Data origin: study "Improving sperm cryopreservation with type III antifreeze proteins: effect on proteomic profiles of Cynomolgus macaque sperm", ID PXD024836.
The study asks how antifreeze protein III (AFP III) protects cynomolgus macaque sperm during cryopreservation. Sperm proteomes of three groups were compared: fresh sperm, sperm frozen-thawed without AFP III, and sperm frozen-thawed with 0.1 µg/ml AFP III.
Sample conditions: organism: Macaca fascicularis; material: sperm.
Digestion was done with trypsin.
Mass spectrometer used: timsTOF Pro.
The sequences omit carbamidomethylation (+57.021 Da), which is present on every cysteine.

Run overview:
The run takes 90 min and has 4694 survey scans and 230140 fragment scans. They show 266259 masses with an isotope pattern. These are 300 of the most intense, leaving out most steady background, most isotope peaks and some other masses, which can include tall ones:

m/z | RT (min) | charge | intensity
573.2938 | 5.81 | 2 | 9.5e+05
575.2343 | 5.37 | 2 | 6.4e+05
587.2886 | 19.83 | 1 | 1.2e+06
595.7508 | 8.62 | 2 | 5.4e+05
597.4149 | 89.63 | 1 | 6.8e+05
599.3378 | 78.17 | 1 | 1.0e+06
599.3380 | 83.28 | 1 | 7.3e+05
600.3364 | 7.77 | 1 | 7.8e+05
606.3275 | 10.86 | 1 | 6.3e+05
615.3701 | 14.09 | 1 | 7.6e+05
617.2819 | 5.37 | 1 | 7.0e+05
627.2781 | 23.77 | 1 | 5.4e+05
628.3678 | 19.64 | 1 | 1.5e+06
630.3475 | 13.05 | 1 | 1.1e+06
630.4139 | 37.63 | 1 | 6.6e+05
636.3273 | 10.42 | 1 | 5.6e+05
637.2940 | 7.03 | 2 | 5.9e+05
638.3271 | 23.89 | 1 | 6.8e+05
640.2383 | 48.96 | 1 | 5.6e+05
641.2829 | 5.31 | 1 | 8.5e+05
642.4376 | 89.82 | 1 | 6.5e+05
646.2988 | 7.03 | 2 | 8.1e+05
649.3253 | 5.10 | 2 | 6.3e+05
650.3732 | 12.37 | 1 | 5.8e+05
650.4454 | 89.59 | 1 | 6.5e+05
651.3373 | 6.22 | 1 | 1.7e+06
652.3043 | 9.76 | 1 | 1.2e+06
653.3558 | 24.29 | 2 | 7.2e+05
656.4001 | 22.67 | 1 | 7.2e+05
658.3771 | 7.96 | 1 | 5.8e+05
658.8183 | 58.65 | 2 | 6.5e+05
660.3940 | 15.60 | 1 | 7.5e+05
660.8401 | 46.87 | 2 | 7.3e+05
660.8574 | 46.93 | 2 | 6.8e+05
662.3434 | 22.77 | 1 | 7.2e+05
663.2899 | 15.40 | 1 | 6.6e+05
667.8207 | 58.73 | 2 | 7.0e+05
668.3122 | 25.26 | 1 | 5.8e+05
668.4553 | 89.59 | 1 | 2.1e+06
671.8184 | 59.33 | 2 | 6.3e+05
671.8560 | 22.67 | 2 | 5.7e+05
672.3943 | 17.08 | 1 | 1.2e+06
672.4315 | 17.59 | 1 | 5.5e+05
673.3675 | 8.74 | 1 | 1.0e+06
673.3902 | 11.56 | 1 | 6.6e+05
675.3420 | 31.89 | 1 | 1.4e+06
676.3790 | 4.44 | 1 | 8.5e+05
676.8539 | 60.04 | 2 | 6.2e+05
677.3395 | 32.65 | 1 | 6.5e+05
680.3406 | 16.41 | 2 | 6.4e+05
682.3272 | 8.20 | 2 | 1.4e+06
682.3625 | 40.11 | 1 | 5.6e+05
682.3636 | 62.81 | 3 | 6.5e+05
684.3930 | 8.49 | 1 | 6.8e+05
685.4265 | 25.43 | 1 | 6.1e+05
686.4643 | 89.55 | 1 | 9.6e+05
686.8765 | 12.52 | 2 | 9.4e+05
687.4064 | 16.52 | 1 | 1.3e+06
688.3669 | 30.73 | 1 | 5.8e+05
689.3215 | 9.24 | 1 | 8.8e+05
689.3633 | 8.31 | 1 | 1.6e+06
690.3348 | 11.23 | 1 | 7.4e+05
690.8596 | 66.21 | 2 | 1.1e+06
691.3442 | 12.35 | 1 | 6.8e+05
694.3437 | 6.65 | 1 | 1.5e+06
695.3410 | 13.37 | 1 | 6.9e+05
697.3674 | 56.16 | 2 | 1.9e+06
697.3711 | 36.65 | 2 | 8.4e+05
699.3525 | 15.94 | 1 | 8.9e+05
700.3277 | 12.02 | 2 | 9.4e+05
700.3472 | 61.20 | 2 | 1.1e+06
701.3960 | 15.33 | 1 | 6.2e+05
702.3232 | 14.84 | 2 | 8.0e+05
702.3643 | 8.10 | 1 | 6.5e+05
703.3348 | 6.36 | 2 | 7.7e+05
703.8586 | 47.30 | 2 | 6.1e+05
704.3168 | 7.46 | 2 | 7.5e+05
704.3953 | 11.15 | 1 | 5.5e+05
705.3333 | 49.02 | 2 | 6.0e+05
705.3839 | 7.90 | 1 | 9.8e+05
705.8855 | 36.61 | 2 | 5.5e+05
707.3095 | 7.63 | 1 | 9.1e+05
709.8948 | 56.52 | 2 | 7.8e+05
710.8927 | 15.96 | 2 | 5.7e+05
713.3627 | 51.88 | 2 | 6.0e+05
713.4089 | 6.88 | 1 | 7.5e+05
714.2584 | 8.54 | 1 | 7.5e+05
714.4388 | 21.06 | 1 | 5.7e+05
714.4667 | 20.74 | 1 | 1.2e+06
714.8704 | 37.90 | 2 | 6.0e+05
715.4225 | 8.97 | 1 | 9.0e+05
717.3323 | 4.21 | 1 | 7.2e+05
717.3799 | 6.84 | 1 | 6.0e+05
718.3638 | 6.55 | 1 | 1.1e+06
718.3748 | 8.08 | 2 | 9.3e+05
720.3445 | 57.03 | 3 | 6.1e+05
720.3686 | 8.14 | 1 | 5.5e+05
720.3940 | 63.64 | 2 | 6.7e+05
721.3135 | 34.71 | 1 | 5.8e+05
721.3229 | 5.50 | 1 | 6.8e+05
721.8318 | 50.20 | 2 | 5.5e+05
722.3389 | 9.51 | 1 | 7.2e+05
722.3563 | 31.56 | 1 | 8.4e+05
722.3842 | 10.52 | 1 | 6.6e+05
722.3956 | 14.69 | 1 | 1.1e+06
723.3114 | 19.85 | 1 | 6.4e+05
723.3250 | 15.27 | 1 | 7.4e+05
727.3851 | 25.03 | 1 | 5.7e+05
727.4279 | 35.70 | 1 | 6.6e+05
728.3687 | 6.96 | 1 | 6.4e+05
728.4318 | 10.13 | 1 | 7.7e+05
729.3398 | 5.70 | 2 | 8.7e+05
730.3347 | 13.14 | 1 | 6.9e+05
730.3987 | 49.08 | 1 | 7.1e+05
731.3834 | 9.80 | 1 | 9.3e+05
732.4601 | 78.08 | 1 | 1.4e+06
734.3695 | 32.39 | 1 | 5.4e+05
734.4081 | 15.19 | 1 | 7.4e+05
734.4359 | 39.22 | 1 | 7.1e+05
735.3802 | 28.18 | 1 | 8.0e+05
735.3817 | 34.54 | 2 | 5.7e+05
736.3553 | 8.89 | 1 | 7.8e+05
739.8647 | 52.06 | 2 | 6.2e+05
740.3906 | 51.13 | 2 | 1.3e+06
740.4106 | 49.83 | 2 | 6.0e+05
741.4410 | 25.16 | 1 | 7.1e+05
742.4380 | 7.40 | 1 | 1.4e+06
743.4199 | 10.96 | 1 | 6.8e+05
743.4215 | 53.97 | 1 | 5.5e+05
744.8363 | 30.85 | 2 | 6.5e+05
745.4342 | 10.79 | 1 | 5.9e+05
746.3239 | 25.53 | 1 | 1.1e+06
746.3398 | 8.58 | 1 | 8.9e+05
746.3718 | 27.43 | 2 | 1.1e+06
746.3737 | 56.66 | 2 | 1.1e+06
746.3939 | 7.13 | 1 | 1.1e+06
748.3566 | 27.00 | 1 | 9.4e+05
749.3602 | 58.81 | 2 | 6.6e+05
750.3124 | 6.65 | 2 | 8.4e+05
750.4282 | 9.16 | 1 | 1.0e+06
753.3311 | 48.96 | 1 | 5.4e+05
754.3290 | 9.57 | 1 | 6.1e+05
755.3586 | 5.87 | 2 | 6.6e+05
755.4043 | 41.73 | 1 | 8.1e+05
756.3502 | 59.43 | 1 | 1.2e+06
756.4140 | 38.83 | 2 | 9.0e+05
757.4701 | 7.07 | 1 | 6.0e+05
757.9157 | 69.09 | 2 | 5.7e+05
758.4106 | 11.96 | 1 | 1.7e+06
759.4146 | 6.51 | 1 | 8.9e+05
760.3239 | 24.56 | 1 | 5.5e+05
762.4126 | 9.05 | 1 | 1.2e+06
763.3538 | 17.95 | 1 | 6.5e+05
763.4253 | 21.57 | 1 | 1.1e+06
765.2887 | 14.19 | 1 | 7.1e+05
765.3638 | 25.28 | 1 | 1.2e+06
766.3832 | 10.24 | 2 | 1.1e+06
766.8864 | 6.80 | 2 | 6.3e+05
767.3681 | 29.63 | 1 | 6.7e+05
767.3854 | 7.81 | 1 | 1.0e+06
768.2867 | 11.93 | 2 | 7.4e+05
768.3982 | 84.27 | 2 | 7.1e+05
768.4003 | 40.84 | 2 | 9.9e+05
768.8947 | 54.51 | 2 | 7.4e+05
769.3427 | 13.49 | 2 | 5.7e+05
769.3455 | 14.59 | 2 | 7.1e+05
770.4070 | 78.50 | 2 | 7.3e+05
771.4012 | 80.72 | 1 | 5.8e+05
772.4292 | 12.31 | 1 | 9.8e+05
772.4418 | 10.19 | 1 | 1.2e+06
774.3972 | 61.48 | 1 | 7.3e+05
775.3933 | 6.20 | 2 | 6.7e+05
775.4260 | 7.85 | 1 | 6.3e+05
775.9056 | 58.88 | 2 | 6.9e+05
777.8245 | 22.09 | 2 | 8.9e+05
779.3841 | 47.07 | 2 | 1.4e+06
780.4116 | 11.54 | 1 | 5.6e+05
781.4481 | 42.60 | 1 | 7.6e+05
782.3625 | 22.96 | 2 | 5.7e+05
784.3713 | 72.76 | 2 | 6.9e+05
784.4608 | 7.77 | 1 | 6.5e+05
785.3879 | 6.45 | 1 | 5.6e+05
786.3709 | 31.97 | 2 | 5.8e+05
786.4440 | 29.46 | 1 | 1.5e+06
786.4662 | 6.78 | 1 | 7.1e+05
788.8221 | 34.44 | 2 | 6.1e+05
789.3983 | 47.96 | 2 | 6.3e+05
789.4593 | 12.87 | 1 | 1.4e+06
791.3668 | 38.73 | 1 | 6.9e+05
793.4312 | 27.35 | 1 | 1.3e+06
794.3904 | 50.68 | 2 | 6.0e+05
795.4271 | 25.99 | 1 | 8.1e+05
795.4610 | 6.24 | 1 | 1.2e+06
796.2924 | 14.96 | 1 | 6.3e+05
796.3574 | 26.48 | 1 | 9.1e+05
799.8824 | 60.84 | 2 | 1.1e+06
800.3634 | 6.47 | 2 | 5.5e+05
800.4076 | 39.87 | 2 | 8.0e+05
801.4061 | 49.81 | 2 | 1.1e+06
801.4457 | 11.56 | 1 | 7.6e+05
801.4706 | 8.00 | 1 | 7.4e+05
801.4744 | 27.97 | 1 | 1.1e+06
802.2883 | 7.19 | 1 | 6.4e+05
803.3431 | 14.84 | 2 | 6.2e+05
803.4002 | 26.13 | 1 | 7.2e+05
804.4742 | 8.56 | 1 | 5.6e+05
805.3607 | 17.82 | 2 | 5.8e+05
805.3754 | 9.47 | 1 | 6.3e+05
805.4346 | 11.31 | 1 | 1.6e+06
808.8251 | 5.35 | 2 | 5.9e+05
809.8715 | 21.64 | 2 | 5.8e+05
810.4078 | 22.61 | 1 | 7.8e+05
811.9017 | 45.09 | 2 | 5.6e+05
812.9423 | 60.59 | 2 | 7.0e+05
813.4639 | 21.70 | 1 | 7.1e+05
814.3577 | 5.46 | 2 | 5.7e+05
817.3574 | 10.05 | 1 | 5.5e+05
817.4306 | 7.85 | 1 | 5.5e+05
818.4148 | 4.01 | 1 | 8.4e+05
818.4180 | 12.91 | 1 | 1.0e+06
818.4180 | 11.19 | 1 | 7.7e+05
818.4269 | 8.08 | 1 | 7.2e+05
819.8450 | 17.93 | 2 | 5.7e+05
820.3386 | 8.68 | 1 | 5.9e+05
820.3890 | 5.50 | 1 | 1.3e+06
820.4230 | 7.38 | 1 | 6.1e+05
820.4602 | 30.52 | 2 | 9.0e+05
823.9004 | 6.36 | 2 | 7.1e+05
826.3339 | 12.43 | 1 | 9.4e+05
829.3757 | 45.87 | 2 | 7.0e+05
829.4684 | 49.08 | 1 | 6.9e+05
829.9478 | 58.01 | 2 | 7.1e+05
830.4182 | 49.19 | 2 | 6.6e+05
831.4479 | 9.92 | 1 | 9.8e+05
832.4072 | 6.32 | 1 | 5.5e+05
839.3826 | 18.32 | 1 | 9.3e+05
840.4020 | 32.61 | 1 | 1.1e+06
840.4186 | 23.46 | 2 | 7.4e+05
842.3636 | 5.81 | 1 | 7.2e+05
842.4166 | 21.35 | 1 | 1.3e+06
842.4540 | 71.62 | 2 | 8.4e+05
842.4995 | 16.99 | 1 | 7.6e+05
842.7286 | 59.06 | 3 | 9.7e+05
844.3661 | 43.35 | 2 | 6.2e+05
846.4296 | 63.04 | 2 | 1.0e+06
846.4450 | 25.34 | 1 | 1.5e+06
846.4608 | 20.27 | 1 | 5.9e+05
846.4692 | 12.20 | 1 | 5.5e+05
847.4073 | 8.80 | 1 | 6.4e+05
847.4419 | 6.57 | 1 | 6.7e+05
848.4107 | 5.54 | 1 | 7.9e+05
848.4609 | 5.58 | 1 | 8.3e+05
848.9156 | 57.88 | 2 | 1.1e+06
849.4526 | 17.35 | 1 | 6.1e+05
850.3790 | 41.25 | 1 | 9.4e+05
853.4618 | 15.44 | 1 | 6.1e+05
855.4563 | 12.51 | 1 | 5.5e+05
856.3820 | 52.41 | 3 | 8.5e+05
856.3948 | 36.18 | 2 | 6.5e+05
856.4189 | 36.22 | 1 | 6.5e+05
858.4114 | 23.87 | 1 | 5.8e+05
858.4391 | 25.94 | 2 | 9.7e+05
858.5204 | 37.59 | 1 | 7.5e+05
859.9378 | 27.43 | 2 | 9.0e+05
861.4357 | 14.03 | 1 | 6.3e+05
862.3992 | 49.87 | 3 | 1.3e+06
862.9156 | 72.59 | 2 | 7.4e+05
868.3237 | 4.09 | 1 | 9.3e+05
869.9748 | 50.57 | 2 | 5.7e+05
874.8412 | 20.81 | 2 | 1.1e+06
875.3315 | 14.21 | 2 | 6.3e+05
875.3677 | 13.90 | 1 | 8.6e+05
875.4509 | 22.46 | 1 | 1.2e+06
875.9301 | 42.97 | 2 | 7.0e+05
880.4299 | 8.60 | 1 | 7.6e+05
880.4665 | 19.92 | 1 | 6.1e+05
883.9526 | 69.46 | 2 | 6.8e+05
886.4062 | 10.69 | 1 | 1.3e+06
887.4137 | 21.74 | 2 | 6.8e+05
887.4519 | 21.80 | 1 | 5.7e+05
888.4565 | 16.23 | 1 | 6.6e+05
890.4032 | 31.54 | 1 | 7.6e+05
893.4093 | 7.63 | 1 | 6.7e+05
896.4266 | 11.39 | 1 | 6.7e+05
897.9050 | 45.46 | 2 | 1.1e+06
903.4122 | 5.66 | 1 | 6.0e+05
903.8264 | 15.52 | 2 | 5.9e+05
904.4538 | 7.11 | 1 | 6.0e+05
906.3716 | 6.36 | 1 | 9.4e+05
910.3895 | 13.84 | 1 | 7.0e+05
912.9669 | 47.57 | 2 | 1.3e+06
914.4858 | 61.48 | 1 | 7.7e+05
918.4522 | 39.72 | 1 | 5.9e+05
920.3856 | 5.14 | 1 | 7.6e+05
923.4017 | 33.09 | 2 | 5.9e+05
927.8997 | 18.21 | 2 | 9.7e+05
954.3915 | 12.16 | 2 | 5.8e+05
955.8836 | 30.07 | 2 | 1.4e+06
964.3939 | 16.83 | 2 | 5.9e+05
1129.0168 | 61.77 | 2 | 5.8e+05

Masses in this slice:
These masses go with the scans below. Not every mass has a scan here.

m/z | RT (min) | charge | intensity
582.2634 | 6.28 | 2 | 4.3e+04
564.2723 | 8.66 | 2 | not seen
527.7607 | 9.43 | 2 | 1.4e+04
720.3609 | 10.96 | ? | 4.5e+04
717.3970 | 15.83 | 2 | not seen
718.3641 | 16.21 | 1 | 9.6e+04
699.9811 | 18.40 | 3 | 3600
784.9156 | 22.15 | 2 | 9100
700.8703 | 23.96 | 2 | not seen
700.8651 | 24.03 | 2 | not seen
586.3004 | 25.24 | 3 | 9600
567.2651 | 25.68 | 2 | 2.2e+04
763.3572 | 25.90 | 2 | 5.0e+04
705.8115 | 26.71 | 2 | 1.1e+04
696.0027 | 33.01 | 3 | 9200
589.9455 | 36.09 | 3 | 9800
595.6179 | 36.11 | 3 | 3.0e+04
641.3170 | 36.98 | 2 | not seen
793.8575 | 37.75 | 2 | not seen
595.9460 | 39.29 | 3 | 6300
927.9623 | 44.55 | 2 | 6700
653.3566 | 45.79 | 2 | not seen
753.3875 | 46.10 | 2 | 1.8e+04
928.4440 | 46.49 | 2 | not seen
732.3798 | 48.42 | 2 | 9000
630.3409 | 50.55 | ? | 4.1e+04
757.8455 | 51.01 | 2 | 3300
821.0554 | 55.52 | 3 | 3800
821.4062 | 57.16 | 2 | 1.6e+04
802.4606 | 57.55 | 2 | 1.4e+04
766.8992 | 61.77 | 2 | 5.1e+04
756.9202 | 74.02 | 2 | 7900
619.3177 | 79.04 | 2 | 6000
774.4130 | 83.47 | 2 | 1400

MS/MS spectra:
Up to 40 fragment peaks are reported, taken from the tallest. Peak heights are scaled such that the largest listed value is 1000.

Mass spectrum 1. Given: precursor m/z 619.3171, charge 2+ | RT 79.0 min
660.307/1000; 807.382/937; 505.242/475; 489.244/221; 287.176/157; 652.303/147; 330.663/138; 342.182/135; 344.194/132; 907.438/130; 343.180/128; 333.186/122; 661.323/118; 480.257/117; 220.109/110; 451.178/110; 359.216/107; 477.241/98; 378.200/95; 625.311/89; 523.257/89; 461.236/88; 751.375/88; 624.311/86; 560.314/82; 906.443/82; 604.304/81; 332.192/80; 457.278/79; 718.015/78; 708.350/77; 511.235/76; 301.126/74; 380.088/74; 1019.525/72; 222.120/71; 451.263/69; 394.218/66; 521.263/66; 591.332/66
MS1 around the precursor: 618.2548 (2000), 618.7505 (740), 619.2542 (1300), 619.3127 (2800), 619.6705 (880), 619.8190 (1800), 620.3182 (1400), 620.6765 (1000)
Peak assignments: [(660.307, "y5"), (807.382, "y6 +F"), (906.443, "y7 +V"), (1019.525, "y8 +L"), (332.192, "b3 +FAL"), (301.126, "y2-H2O"), (560.314, "b5-H2O"), (342.182, "internal PLM"), (344.194, "internal VFP"), (457.278, "internal LVFP"), (489.244, "internal FPLM"), (505.242, "internal PLMY")]
Possible peptides:
#1 FALVFPLMYH	0.85

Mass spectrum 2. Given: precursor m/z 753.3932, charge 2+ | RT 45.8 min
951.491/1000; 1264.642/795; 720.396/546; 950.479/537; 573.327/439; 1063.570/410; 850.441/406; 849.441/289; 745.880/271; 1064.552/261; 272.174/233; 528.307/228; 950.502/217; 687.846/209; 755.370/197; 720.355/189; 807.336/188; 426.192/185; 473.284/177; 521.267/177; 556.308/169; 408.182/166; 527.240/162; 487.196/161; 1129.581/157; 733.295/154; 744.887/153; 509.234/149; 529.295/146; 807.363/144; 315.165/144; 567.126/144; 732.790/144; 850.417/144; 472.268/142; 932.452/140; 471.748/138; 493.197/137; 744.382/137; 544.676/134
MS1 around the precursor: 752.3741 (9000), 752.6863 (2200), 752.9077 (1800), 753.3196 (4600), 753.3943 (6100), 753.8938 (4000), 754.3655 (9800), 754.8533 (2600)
Peak assignments: [(272.174, "y2 +PR"), (573.327, "y5 +TSL"), (720.396, "y6 +F"), (849.441, "y7 +E"), (950.502, "y8 +T"), (1063.570, "y9 +L"), (1264.642, "y11 +SN"), (556.308, "b5"), (687.846, "y12-H2O++"), (426.192, "b4-NH3"), (528.307, "a5"), (744.382, "parent-H2O++"), (744.887, "parent-NH3++"), (315.165, "internal SNL")]
Possible peptides:
#1 LQSNLTEFTSLPR	0.99

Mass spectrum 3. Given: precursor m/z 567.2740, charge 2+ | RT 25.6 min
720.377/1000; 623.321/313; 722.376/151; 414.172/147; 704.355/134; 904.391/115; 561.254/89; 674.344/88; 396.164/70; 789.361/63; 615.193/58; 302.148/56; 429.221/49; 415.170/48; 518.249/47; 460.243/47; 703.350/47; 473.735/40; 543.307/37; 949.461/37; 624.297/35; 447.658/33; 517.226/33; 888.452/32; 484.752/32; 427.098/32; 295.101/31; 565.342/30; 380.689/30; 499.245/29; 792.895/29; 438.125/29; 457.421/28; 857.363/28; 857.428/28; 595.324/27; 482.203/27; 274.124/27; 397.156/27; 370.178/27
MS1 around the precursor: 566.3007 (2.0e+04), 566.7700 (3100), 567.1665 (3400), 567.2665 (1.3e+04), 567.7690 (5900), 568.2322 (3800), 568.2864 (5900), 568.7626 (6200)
Peak assignments: [(623.321, "y5"), (720.377, "y6 +P"), (857.428, "y7 +H"), (429.221, "y7++"), (414.172, "b3 +FEH"), (703.350, "y6-NH3"), (396.164, "b3-H2O"), (302.148, "internal PGF")]
Possible peptides:
#1 FEHPGFIMR	0.60

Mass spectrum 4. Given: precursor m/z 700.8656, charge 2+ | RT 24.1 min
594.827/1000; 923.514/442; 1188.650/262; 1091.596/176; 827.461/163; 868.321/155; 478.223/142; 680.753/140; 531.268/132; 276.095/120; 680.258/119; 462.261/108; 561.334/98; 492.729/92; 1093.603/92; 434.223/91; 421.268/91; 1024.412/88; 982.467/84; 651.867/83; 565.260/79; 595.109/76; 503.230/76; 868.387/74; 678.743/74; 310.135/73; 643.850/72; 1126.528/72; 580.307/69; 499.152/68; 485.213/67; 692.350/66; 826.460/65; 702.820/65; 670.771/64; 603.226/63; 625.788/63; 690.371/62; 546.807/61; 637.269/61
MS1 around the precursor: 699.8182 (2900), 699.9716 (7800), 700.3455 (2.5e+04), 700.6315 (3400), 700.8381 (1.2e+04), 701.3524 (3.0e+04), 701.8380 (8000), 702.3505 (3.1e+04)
Peak assignments: [(434.223, "y4"), (531.268, "y5 +P"), (826.460, "y8 +PVV"), (923.514, "y9 +P"), (462.261, "y9++"), (1091.596, "y11 +PA"), (1188.650, "y12 +P"), (594.827, "y12++"), (310.135, "b3 +DPP"), (478.223, "b5 +PA"), (692.350, "parent-NH3++"), (561.334, "internal PAPPVV")]
Possible peptides:
#1 DPPPAPPVVPASEK	0.90

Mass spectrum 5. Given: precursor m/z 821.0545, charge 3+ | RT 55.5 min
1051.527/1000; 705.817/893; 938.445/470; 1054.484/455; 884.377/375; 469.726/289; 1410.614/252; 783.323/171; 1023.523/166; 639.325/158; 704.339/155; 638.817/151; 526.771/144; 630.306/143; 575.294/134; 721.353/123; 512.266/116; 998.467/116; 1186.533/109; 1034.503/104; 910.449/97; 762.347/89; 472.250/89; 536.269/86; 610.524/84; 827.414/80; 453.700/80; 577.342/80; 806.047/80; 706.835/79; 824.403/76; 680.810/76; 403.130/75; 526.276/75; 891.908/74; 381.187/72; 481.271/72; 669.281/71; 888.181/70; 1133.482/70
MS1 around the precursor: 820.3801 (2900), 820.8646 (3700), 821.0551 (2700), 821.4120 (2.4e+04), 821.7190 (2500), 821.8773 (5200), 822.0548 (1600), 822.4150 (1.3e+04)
Peak assignments: [(669.281, "y5"), (783.323, "y6 +N"), (884.377, "y7 +T"), (1054.484, "y9 +GI"), (1410.614, "y12 +PQM"), (705.817, "y12++"), (762.347, "y13++ +L"), (577.342, "b5"), (824.403, "b7 +CS"), (938.445, "b8 +N"), (469.726, "b8++"), (1051.527, "b9 +L"), (526.276, "b9++"), (638.817, "b11++ +PQ"), (704.339, "b12++ +M"), (1034.503, "b9-NH3"), (630.306, "b11-NH3++"), (910.449, "a8"), (639.325, "b11++ isotope")]
Possible peptides:
#1 LIHVNCSNLPQMGITNFEDMK	0.90

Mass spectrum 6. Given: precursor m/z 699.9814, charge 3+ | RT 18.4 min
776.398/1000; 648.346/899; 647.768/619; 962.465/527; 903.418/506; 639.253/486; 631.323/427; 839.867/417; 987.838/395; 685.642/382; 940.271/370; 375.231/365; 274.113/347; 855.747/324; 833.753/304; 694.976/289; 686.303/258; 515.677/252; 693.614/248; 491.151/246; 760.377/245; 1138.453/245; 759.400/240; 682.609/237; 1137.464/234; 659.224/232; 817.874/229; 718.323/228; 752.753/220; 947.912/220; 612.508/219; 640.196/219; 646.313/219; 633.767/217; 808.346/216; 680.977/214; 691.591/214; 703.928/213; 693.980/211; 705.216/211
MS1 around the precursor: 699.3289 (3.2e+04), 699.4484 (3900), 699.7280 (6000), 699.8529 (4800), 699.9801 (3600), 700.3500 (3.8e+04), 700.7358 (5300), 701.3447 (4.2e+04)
Peak assignments: [(375.231, "y3 +GK[Carbamyl]K"), (648.346, "y5 +CL"), (776.398, "y6 +Q"), (962.465, "y7 +W"), (903.418, "y14++"), (646.313, "b5"), (631.323, "y5-NH3"), (693.980, "parent-H2O+++"), (491.151, "internal CQSD")]
Possible peptides:
#1 YEKPQCQSDWQCLGK[Carbamyl]K	0.30
#2 YEKPQCQSDWQCLGKK[Carbamyl]	0.10
The site of the modification is ambiguous.

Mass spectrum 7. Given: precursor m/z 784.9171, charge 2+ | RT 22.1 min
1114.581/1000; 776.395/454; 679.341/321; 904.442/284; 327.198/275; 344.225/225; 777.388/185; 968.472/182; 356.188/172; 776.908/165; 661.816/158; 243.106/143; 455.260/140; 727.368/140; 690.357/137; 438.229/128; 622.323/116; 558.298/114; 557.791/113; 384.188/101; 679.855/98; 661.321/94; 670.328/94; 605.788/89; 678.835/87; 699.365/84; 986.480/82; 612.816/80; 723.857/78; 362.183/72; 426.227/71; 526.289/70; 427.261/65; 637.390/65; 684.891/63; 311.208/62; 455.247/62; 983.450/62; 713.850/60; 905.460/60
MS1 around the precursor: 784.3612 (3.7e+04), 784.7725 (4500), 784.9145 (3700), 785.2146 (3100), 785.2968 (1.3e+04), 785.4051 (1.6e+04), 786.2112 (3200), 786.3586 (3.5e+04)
Peak assignments: [(526.289, "y4"), (776.395, "y6 +SY"), (904.442, "y7 +Q"), (1114.581, "y9 +PL"), (557.791, "y9++"), (678.835, "y11++ +NQ"), (327.198, "b3 +VLN"), (455.260, "b4 +Q"), (612.816, "y10-H2O++"), (670.328, "y11-NH3++"), (438.229, "b4-NH3"), (427.261, "a4"), (243.106, "internal NQ"), (356.188, "internal LNQ"), (558.298, "y9++ isotope")]
Possible peptides:
#1 VLNQPLQSYHELK	0.90

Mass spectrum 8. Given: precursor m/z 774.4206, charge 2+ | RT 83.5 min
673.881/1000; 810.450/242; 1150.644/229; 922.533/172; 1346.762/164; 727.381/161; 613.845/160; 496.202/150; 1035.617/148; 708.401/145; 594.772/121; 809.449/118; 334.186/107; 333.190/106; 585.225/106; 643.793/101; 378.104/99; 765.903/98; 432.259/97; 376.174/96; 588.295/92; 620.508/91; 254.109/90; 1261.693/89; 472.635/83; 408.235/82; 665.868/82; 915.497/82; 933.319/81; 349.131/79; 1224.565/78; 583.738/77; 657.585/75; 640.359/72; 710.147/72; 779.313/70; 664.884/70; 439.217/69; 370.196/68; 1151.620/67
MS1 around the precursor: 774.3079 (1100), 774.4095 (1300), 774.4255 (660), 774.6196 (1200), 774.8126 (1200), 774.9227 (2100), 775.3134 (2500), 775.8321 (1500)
Peak assignments: [(333.190, "y2 +WK"), (432.259, "y3 +V"), (708.401, "y5 +YI"), (809.449, "y6 +T"), (922.533, "y7 +L"), (1035.617, "y8 +I"), (1150.644, "y9 +D"), (1346.762, "y11 +PV"), (673.881, "y11++"), (664.884, "y11-H2O++"), (496.202, "b5-NH3"), (765.903, "parent-NH3++")]
Possible peptides:
#1 SNPVDILTYIVWK	0.99

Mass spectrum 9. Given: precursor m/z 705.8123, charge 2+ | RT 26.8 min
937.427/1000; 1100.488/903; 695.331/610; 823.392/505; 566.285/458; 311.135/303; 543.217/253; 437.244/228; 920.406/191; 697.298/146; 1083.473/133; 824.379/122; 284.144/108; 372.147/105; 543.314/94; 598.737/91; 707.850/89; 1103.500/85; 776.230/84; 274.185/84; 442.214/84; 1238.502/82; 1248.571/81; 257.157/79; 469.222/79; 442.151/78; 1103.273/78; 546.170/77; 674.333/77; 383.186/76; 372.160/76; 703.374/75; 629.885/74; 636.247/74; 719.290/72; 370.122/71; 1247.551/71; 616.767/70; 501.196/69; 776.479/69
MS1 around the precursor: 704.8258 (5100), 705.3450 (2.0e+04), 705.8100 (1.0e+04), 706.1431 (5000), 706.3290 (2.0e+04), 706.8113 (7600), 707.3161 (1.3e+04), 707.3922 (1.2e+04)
Peak assignments: [(274.185, "y2 +VR"), (437.244, "y3 +Y"), (566.285, "y4 +E"), (695.331, "y5 +E"), (823.392, "y6 +Q"), (937.427, "y7 +N"), (469.222, "y7++"), (1100.488, "y8 +Y"), (1247.551, "y9 +F"), (311.135, "b2 +YF"), (257.157, "y2-NH3"), (920.406, "y7-NH3"), (1083.473, "y8-NH3"), (697.298, "parent-NH3++"), (372.147, "internal NQE")]
Possible peptides:
#1 YFYNQEEYVR	0.99

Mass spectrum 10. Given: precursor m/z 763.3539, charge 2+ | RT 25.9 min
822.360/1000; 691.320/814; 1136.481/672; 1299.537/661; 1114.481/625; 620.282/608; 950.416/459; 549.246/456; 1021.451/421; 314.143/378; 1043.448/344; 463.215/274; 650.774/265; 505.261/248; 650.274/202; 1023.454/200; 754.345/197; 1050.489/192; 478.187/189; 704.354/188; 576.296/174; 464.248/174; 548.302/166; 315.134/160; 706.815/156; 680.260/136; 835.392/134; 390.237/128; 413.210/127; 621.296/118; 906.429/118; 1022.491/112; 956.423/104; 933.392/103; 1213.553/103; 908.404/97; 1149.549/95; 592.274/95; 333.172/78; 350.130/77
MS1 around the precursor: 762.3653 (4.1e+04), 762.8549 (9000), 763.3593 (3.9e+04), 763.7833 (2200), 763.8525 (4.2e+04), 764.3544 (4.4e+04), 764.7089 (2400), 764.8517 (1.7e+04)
Peak assignments: [(333.172, "y3 +EGK"), (549.246, "y5 +SE"), (620.282, "y6 +A"), (691.320, "y7 +A"), (822.360, "y8 +M"), (950.416, "y9 +Q"), (1021.451, "y10 +A"), (1136.481, "y11 +D"), (1299.537, "y12 +Y"), (650.274, "y12++"), (706.815, "y13++ +L"), (390.237, "b3 +ILY"), (505.261, "b4 +D"), (576.296, "b5 +A"), (704.354, "b6 +Q"), (835.392, "b7 +M"), (906.429, "b8 +A"), (933.392, "y9-NH3"), (548.302, "a5"), (754.345, "parent-H2O++"), (350.130, "internal YDA"), (463.215, "internal LYDA"), (478.187, "internal YDAQ"), (650.774, "y12++ isotope")]
Possible peptides:
#1 ILYDAQMAASEEGK	0.99

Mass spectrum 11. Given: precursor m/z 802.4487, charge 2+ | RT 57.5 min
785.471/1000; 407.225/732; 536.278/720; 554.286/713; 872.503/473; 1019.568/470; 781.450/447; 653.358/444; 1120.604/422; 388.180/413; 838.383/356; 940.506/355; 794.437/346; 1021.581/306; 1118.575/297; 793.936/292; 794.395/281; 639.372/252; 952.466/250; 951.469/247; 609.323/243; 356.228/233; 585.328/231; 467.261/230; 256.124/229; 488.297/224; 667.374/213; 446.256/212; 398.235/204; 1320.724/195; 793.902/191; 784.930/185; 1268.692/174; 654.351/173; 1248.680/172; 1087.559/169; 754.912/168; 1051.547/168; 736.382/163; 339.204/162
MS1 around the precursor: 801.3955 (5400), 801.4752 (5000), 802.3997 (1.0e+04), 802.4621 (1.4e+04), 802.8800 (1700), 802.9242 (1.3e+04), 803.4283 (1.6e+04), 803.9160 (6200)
Peak assignments: [(488.297, "y4"), (785.471, "y7 +PSI"), (872.503, "y8 +S"), (1019.568, "y9 +F"), (1120.604, "y10 +T"), (1248.680, "y11 +Q"), (356.228, "b3 +K[Carbamyl]LA"), (585.328, "b5 +QT"), (339.204, "b3-NH3"), (467.261, "b4-NH3"), (793.936, "parent-NH3++"), (794.437, "parent-NH3++ isotope")]
Possible peptides:
#1 K[Carbamyl]LAQTFSPSIDILK	0.40

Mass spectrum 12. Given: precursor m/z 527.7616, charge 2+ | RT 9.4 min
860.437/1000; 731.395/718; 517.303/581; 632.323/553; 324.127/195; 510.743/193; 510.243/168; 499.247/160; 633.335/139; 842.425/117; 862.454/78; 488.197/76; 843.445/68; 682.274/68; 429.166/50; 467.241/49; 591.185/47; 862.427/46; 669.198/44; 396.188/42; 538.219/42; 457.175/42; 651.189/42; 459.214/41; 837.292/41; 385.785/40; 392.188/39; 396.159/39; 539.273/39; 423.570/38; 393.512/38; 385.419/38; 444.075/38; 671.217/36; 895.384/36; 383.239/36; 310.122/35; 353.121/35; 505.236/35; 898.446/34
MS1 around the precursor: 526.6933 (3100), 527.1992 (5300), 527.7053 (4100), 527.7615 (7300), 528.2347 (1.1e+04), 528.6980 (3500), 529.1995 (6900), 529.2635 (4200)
Peak assignments: [(517.303, "y5"), (632.323, "y6 +D"), (731.395, "y7 +V"), (860.437, "y8 +E"), (499.247, "y9++ +H"), (324.127, "b3 +GHE"), (538.219, "b5 +VD"), (682.274, "b7 +GS"), (842.425, "y8-H2O")]
Possible peptides:
#1 GHEVDGSVVR	0.99

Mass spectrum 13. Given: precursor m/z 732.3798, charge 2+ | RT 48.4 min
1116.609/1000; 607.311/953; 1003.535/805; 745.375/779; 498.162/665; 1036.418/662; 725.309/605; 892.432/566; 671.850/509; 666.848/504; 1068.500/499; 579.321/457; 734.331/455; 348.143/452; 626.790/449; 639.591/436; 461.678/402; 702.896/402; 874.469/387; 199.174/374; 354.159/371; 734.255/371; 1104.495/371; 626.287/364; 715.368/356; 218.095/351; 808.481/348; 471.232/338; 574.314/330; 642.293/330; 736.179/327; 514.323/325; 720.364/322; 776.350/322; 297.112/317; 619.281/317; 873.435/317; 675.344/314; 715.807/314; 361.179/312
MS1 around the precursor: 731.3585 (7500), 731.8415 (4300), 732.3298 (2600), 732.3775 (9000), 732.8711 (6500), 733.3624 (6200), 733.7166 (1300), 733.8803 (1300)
Peak assignments: [(574.314, "y5"), (607.311, "b5"), (1003.535, "b8 +PWL"), (1116.609, "b9 +L"), (666.848, "y11-H2O++"), (873.435, "b7-NH3"), (579.321, "a5")]
Possible peptides:
#1 LLQDHPWLLSQN	0.55

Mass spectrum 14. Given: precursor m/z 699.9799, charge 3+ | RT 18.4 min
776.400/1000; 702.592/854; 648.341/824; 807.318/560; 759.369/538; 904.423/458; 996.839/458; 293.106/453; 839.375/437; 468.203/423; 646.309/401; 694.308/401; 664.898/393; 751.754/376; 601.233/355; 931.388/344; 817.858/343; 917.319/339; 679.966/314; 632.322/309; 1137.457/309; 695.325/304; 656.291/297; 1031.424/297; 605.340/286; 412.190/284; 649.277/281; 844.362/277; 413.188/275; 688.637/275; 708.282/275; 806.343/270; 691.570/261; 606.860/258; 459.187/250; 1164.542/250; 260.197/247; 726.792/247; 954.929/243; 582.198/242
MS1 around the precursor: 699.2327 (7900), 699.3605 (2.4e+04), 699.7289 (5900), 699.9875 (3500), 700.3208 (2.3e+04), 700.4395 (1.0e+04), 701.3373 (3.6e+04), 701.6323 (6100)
Peak assignments: [(648.341, "y5"), (776.400, "y6 +Q"), (1164.542, "y9 +SDW"), (839.375, "y13++"), (293.106, "b2 +YE"), (646.309, "b5 +KPQ"), (806.343, "b6 +C"), (759.369, "y6-NH3"), (459.187, "b7-NH3++"), (694.308, "parent-NH3+++"), (601.233, "internal PQCQS")]
Possible peptides:
#1 YEKPQCQSDWQCLGK[Carbamyl]K	0.35

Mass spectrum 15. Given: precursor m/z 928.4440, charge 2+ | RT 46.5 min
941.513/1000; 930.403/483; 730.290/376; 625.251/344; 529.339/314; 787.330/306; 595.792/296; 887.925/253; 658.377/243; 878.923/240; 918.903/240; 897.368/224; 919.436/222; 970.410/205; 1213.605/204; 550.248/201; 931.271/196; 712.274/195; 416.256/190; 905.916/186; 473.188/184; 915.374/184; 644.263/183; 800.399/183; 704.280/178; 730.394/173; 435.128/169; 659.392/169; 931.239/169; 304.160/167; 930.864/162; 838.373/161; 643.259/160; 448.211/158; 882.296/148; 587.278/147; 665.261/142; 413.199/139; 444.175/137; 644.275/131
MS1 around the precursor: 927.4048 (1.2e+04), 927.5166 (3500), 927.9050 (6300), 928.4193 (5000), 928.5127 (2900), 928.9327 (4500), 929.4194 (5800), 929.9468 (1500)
Peak assignments: [(416.256, "y4"), (529.339, "y5 +L"), (658.377, "y6 +E"), (941.513, "y8 +PW"), (1213.605, "y11 +SGQ"), (643.259, "b6"), (730.290, "b7 +S"), (915.374, "b9 +GQ"), (625.251, "b6-H2O"), (712.274, "b7-H2O"), (897.368, "b9-H2O"), (919.436, "parent-H2O++")]
Possible peptides:
#1 Q[Deamidated]QAEGQSGQPWELALGR	0.60
#2 QQ[Deamidated]AEGQSGQPWELALGR	0.15
#3 QQAEGQ[Deamidated]SGQPWELALGR	0.10
The site of the modification is ambiguous.

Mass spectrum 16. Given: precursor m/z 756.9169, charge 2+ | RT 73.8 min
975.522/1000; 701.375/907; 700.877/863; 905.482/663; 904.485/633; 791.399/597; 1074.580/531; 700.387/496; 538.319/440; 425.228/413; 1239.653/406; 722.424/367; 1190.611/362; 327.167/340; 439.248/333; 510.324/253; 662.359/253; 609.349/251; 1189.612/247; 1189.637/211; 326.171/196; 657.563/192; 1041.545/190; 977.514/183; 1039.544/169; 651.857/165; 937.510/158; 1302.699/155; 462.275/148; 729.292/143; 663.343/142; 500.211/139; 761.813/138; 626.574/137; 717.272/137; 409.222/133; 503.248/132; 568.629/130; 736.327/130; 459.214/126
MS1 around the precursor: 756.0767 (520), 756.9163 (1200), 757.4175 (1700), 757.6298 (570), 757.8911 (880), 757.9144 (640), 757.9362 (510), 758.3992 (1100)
Peak assignments: [(662.359, "y5"), (791.399, "y6 +E"), (904.485, "y7 +I"), (975.522, "y8 +A"), (1074.580, "y9 +V"), (1189.612, "y10 +D"), (1302.699, "y11 +L"), (651.857, "y11++"), (700.387, "y12++ +P"), (439.248, "b4"), (538.319, "b5 +V"), (609.349, "b6 +A"), (510.324, "a5"), (326.171, "internal PLD"), (905.482, "y7 isotope"), (1190.611, "y10 isotope")]
Possible peptides:
#1 LPLDVAIECLTLR	0.99

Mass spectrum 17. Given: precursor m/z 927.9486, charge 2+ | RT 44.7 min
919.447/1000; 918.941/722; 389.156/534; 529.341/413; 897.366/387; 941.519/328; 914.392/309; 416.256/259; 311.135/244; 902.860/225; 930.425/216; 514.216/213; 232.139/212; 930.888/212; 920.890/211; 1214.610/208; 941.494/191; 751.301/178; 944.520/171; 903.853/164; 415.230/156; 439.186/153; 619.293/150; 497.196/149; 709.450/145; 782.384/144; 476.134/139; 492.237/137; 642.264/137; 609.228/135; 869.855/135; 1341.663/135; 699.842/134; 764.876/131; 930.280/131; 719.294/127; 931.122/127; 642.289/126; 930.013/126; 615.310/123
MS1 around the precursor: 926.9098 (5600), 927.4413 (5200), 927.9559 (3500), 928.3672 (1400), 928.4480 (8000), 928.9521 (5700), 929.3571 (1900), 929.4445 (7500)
Peak assignments: [(232.139, "y2 +GR"), (416.256, "y4 +AL"), (529.341, "y5 +L"), (941.519, "y8 +PWE"), (1341.663, "y12"), (699.842, "y13++ +G"), (514.216, "b5"), (642.289, "b6 +Q"), (914.392, "b9 +SGQ"), (311.135, "b3-NH3"), (439.186, "b4-H2O"), (497.196, "b5-NH3"), (897.366, "b9-NH3"), (918.941, "parent-H2O++"), (919.447, "parent-NH3++")]
Possible peptides:
#1 QQAEGQSGQPWELALGR	0.90

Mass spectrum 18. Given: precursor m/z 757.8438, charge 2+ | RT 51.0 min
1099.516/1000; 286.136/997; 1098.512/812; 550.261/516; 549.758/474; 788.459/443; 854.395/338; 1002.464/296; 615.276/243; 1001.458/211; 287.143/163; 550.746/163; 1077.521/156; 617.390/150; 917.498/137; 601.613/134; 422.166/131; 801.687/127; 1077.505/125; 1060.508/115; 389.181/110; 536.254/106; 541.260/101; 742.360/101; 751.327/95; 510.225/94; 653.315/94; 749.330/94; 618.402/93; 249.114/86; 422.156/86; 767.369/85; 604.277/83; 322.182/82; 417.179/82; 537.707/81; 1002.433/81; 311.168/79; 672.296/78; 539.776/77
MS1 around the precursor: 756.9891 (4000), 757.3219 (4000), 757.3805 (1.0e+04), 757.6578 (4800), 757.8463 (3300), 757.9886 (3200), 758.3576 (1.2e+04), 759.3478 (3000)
Peak assignments: [(322.182, "y2 +FR"), (653.315, "y5 +TTE"), (767.369, "y6 +N"), (854.395, "y7 +S"), (1001.458, "y8 +F"), (1098.512, "y9 +P"), (549.758, "y9++"), (615.276, "y10++ +M"), (286.136, "b3 +GLD"), (417.179, "b4 +M"), (389.181, "a4"), (749.330, "parent-NH3++"), (550.261, "y9++ isotope"), (1099.516, "y9 isotope")]
Possible peptides:
#1 GLDMPFSNTTEFR	0.99

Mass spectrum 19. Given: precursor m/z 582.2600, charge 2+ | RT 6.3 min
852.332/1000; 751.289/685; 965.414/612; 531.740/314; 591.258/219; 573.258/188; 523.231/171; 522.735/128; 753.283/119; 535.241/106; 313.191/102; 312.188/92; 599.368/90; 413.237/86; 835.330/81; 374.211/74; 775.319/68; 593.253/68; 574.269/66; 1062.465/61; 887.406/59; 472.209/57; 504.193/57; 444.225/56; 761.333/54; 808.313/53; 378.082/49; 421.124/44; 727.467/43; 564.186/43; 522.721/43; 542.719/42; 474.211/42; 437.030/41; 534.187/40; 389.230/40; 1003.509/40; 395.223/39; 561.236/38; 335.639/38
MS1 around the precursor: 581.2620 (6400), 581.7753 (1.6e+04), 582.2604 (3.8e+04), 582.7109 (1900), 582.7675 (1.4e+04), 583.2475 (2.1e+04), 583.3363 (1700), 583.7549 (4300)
Peak assignments: [(374.211, "y3 +AQR"), (591.258, "y5 +GC"), (751.289, "y6 +C"), (852.332, "y7 +T"), (965.414, "y8 +L"), (1062.465, "y9 +P"), (531.740, "y9++"), (312.188, "b3 +TPL"), (413.237, "b4 +T"), (835.330, "y7-NH3"), (474.211, "y8-H2O++"), (522.735, "y9-H2O++"), (523.231, "y9-NH3++"), (395.223, "b4-H2O"), (573.258, "parent-H2O++")]
Possible peptides:
#1 TPLTCGCAQR	0.99

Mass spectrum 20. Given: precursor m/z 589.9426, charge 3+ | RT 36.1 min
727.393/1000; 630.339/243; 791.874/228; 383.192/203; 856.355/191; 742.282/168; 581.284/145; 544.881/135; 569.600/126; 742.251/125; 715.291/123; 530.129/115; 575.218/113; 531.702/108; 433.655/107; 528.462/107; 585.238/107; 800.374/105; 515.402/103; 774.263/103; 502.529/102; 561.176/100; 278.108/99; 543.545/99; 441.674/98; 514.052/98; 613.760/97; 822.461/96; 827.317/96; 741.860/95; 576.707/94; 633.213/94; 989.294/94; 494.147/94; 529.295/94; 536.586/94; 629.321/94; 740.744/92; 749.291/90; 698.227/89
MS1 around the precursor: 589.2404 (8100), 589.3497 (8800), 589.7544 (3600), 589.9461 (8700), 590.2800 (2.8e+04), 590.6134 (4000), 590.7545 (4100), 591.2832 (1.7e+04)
Peak assignments: [(529.295, "y5"), (630.339, "y6 +T"), (727.393, "y7 +P"), (822.461, "y8-H2O"), (774.263, "b6-NH3"), (383.192, "internal GPLD")]
Possible peptides:
#1 WQTDYN[Ammonia-loss]HLPTGPLDK	0.30
#2 WQ[Ammonia-loss]TDYNHLPTGPLDK	0.10
The site of the modification is ambiguous.

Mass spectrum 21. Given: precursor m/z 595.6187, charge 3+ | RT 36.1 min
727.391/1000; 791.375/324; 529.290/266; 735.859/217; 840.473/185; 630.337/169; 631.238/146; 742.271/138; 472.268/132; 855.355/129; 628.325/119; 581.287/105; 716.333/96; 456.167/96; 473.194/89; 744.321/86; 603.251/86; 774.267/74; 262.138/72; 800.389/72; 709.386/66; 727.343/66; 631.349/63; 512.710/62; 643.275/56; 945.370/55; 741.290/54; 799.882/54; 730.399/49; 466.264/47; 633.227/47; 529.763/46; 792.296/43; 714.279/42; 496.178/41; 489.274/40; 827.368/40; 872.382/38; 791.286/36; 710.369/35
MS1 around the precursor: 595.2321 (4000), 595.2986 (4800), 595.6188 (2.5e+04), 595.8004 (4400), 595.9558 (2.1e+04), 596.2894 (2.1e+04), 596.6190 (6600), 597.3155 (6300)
Peak assignments: [(262.138, "y2 +DK"), (472.268, "y4 +PL"), (529.290, "y5 +G"), (630.337, "y6 +T"), (727.391, "y7 +P"), (840.473, "y8 +L"), (489.274, "y9++ +H"), (735.859, "y13++"), (799.882, "y14++ +Q"), (945.370, "b7"), (473.194, "b7++"), (709.386, "y7-H2O"), (710.369, "y7-NH3"), (727.343, "y13-NH3++"), (791.375, "y14-NH3++"), (791.286, "b6-NH3"), (466.264, "internal PTGPL"), (581.287, "internal PTGPLD"), (800.389, "y14++ isotope")]
Possible peptides:
#1 WQTDYNHLPTGPLDK	0.99

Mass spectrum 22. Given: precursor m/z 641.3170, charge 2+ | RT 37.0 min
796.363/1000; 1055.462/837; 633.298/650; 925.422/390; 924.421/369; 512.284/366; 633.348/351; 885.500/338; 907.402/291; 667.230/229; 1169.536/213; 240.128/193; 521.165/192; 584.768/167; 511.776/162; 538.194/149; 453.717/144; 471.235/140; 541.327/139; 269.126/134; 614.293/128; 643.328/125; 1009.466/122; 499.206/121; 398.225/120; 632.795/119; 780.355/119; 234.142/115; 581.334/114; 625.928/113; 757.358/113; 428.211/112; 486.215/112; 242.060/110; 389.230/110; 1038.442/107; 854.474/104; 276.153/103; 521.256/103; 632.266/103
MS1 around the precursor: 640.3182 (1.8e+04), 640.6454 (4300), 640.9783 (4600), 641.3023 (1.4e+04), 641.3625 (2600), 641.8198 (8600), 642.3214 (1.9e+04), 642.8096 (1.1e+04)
Peak assignments: [(276.153, "y2 +EK"), (389.230, "y3 +L"), (633.298, "y5 +DE"), (796.363, "y6 +Y"), (924.421, "y7 +Q"), (1055.462, "y8 +M"), (584.768, "y9++ +L"), (907.402, "y7-NH3"), (453.717, "y7-H2O++"), (1038.442, "y8-NH3"), (632.795, "parent-NH3++"), (538.194, "internal MQYD"), (925.422, "y7 isotope")]
Possible peptides:
#1 LLMQYDELEK	0.99

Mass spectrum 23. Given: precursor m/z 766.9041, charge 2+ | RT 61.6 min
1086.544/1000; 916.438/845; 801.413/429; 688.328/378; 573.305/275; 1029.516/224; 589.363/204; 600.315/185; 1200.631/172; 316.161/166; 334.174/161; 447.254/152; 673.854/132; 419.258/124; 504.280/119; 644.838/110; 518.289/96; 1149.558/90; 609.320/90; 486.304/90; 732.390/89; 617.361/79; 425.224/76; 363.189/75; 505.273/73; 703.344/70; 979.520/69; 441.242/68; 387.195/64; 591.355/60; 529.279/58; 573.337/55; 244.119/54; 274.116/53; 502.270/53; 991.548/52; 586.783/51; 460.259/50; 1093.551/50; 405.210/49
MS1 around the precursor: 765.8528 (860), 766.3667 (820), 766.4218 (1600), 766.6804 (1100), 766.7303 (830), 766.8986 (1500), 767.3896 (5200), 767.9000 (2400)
Peak assignments: [(502.270, "y4"), (573.305, "y5 +A"), (688.328, "y6 +D"), (801.413, "y7 +L"), (916.438, "y8 +D"), (1029.516, "y9 +L"), (1086.544, "y10 +G"), (600.315, "y11++ +L"), (673.854, "y12++ +F"), (334.174, "b3 +VSF"), (447.254, "b4 +L"), (504.280, "b5 +G"), (617.361, "b6 +L"), (732.390, "b7 +D"), (316.161, "b3-H2O"), (589.363, "a6"), (405.210, "internal SFLG")]
Possible peptides:
#1 VSFLGLDLDAQQAR	0.99

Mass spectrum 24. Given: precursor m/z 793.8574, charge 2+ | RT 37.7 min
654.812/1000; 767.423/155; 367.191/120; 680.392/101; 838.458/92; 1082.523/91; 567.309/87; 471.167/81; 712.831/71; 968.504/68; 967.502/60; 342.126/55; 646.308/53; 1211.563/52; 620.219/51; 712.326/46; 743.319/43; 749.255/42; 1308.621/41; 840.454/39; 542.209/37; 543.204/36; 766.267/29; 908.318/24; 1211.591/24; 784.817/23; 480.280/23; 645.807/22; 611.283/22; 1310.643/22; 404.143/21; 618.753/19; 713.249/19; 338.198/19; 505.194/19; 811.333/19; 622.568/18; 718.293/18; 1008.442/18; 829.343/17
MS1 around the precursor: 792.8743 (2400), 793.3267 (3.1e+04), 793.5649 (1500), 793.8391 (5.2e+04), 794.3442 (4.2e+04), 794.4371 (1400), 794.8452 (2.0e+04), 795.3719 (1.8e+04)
Peak assignments: [(367.191, "y3 +YGK"), (480.280, "y4 +L"), (567.309, "y5 +S"), (680.392, "y6 +L"), (767.423, "y7 +S"), (838.458, "y8 +A"), (967.502, "y9 +E"), (1082.523, "y10 +D"), (1211.563, "y11 +E"), (1308.621, "y12 +P"), (654.812, "y12++"), (712.326, "y13++ +D"), (505.194, "b4"), (620.219, "b5 +D"), (749.255, "b6 +E"), (645.807, "y12-H2O++"), (646.308, "y12-NH3++"), (342.126, "internal DPE"), (471.167, "internal PEDE"), (712.831, "y13++ isotope"), (968.504, "y9 isotope")]
Possible peptides:
#1 YDPEDEASLSLYGK	0.99

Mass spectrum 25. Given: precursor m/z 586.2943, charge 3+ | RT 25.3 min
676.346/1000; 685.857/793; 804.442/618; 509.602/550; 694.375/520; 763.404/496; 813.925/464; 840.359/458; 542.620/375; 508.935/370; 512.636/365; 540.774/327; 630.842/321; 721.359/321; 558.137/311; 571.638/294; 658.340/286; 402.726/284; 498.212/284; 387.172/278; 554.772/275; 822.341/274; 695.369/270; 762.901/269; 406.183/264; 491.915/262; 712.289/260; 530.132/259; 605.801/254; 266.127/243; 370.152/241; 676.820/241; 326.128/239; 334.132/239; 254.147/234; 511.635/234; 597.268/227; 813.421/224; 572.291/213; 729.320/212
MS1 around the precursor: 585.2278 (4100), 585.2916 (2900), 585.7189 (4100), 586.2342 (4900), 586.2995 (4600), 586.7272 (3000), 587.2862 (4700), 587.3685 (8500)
Peak assignments: [(676.346, "y6"), (804.442, "y7 +K"), (402.726, "y7++"), (694.375, "y12++"), (762.901, "y13++ +H"), (508.935, "y13+++"), (813.421, "y14++ +T"), (542.620, "y14+++"), (370.152, "b3 +MTH"), (498.212, "b4 +Q"), (840.359, "b7 +VDQ"), (605.801, "b10++ +LKE"), (658.340, "y6-H2O"), (572.291, "y10-NH3++"), (685.857, "y12-NH3++"), (822.341, "b7-H2O"), (763.404, "y13++ isotope")]
Possible peptides:
#1 MTHQVDQLKEEISAK	0.99

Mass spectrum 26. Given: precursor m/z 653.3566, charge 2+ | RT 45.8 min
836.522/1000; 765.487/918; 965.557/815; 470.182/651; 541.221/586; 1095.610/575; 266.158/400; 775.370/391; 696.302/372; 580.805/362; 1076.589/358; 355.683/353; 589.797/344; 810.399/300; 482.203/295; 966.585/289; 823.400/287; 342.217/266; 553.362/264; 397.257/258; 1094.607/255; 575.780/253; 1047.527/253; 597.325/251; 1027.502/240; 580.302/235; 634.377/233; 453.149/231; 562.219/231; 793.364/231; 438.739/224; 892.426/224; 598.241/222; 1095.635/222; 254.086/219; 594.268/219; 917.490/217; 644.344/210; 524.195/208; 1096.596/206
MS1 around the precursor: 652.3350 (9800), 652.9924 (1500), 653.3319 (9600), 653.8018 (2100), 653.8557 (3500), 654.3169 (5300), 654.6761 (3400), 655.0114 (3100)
Peak assignments: [(397.257, "y3 +LHK"), (765.487, "y7"), (836.522, "y8 +A"), (965.557, "y9 +E"), (1094.607, "y10 +E"), (470.182, "b4"), (541.221, "b5 +A"), (810.399, "b8 +LGV"), (580.302, "b11++ +VLH"), (266.158, "y2-H2O"), (1076.589, "y10-H2O"), (453.149, "b4-NH3"), (524.195, "b5-NH3"), (793.364, "b8-NH3"), (892.426, "b9-NH3"), (644.344, "parent-H2O++")]
Possible peptides:
#1 PNEEALGVVLHK	0.99

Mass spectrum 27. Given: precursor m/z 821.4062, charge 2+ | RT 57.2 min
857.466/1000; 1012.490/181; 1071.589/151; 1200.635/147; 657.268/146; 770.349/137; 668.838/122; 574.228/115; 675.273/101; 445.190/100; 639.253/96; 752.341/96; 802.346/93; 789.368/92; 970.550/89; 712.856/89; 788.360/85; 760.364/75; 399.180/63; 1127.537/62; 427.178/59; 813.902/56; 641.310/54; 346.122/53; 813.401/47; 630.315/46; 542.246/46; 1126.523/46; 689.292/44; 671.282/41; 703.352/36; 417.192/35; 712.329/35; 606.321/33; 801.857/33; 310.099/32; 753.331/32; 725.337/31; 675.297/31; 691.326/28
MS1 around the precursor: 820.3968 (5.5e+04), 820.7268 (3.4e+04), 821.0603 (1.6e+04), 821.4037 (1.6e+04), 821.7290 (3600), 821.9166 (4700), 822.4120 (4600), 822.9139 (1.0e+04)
Peak assignments: [(802.346, "y6"), (1012.490, "y8 +PL"), (1126.523, "y9 +N"), (668.838, "y11++ +PI"), (630.315, "b6"), (703.352, "y12-H2O++"), (1127.537, "y9 isotope")]
Possible peptides:
#1 FASPINPLYDTEFK	0.80

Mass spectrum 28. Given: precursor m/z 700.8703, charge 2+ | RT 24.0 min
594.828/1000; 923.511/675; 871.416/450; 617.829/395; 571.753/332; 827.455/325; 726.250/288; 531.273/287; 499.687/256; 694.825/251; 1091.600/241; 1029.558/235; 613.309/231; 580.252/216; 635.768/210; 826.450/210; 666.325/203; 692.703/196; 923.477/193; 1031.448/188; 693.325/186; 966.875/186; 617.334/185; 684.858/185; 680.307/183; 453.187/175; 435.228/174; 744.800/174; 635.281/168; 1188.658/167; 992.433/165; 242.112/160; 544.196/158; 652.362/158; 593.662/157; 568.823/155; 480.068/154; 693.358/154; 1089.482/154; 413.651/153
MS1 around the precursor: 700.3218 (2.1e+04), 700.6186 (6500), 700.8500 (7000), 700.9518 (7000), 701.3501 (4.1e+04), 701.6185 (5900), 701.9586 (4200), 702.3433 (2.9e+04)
Same precursor as scan 4 and at about the same time. Recurring here: that scan's y5, y8, y9, y11, y12 and y12++.
Peak assignments: [(531.273, "y5"), (826.450, "y8 +PVV"), (923.511, "y9 +P"), (1091.600, "y11 +PA"), (1188.658, "y12 +P"), (594.828, "y12++"), (613.309, "y6-NH3")]
Possible peptides:
#1 DPPPAPPVVPASEK	0.90

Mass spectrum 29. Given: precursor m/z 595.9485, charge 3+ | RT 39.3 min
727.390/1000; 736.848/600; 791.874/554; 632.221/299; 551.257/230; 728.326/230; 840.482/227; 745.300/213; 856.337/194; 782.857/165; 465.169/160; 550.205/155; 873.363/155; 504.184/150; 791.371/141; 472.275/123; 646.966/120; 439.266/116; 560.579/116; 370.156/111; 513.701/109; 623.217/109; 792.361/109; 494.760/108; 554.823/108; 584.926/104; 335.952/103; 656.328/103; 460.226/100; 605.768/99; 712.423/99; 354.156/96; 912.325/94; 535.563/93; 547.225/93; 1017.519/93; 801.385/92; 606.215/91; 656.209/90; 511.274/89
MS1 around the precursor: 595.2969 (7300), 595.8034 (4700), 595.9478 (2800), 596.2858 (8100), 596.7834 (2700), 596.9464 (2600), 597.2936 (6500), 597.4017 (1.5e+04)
Peak assignments: [(472.275, "y4"), (727.390, "y7 +PTG"), (840.482, "y8 +L"), (791.371, "y14-H2O++"), (791.874, "y14-NH3++"), (465.169, "b7-NH3++")]
Possible peptides:
#1 WQTDYN[Deamidated]HLPTGPLDK	0.30
#2 WQ[Deamidated]TDYNHLPTGPLDK	0.15
#3 WQTDYNHLPTGPLDK at M+1	0.10

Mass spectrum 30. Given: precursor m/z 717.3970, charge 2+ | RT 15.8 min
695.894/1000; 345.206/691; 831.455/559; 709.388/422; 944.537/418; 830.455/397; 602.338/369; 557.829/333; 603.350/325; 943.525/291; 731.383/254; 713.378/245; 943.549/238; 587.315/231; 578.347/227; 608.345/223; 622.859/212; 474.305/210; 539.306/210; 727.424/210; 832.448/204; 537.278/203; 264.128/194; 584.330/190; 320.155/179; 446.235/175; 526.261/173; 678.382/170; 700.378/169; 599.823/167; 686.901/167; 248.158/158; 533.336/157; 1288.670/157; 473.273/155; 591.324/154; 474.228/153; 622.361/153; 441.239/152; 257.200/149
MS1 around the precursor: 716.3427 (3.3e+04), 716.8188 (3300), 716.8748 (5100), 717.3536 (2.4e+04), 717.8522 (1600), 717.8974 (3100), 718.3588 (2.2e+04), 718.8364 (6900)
Peak assignments: [(248.158, "y2 +TK"), (345.206, "y3 +P"), (602.338, "y5 +EK"), (731.383, "y6 +E"), (830.455, "y7 +V"), (943.549, "y8 +L"), (557.829, "y9++ +K[Carbamyl]"), (608.345, "y10++ +T"), (320.155, "b3 +FAT"), (832.448, "b7"), (584.330, "y5-H2O"), (713.378, "y6-H2O"), (599.823, "y10-NH3++"), (474.228, "b4-NH3"), (587.315, "b5-NH3")]
Possible peptides:
#1 FATK[Carbamyl]LVEEKPTK	0.85

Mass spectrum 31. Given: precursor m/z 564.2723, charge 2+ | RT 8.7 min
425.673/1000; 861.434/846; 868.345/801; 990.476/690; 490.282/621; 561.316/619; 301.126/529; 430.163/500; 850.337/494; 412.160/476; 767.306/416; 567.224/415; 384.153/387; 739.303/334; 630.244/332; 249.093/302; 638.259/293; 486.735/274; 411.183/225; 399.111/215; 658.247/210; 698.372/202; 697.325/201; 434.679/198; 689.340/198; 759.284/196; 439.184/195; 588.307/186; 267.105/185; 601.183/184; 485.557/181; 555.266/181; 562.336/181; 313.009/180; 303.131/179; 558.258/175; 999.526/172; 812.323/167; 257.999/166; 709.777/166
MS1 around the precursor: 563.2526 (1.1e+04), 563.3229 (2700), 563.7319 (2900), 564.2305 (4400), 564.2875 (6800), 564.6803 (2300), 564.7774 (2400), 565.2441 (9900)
Peak assignments: [(490.282, "y4"), (561.316, "y5 +A"), (698.372, "y6 +H"), (861.434, "y7 +Y"), (990.476, "y8 +E"), (267.105, "b2 +HE"), (430.163, "b3 +Y"), (567.224, "b4 +H"), (638.259, "b5 +A"), (767.306, "b6 +E"), (384.153, "b6++"), (868.345, "b7 +T"), (434.679, "b7++"), (486.735, "y8-H2O++"), (249.093, "b2-H2O"), (412.160, "b3-H2O"), (850.337, "b7-H2O"), (425.673, "b7-H2O++"), (739.303, "a6"), (555.266, "parent-H2O++"), (301.126, "internal YH")]
Possible peptides:
#1 HEYHAETIK	0.99

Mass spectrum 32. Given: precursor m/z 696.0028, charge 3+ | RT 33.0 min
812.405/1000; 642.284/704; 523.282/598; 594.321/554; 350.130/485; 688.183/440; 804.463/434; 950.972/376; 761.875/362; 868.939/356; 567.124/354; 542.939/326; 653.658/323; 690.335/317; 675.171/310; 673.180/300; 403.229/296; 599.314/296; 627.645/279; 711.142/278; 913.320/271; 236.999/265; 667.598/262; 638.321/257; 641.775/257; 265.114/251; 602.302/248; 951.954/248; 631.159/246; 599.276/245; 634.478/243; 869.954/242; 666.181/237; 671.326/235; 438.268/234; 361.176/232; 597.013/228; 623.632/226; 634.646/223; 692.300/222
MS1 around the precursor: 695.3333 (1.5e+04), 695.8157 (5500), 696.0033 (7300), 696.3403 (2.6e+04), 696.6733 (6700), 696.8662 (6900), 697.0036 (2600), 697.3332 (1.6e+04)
Peak assignments: [(523.282, "y5"), (594.321, "y6 +A"), (804.463, "y8 +PI"), (599.314, "y11++ +HQQ"), (761.875, "y14++ +GMH"), (812.405, "y15++ +T"), (868.939, "y16++ +L"), (350.130, "b3 +GEY"), (641.775, "b11++"), (690.335, "parent-NH3+++"), (438.268, "internal PIAVG")]
Possible peptides:
#1 GEYLTGMHHQQPIAVGGYK	0.90

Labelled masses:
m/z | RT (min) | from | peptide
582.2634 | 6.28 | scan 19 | TPLTCGCAQR
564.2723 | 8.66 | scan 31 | HEYHAETIK
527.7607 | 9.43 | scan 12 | GHEVDGSVVR
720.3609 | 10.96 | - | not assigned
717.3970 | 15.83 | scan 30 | FATK[Carbamyl]LVEEKPTK
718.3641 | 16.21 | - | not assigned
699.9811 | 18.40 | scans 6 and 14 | YEKPQCQSDWQCLGK[Carbamyl]K (only a guess)
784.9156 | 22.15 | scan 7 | VLNQPLQSYHELK
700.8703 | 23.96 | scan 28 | DPPPAPPVVPASEK
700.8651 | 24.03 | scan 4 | DPPPAPPVVPASEK
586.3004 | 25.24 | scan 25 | MTHQVDQLKEEISAK
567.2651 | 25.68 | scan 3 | FEHPGFIMR (uncertain)
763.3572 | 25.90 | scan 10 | ILYDAQMAASEEGK
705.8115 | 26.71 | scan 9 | YFYNQEEYVR
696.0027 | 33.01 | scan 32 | GEYLTGMHHQQPIAVGGYK
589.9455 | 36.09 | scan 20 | WQTDYN[Ammonia-loss]HLPTGPLDK (only a guess)
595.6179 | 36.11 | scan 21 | WQTDYNHLPTGPLDK
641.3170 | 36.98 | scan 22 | LLMQYDELEK
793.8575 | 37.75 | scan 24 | YDPEDEASLSLYGK
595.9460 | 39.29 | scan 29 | WQTDYN[Deamidated]HLPTGPLDK (only a guess)
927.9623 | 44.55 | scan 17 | QQAEGQSGQPWELALGR
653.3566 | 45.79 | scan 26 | PNEEALGVVLHK
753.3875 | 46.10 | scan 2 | LQSNLTEFTSLPR
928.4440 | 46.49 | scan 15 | Q[Deamidated]QAEGQSGQPWELALGR (site uncertain)
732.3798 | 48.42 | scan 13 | LLQDHPWLLSQN (uncertain)
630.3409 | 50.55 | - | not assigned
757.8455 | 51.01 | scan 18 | GLDMPFSNTTEFR
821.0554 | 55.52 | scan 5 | LIHVNCSNLPQMGITNFEDMK
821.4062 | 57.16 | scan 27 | FASPINPLYDTEFK (uncertain)
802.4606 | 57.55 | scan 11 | K[Carbamyl]LAQTFSPSIDILK (only a guess)
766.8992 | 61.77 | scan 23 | VSFLGLDLDAQQAR
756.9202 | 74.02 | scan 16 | LPLDVAIECLTLR
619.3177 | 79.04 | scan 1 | FALVFPLMYH
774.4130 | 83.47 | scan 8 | SNPVDILTYIVWK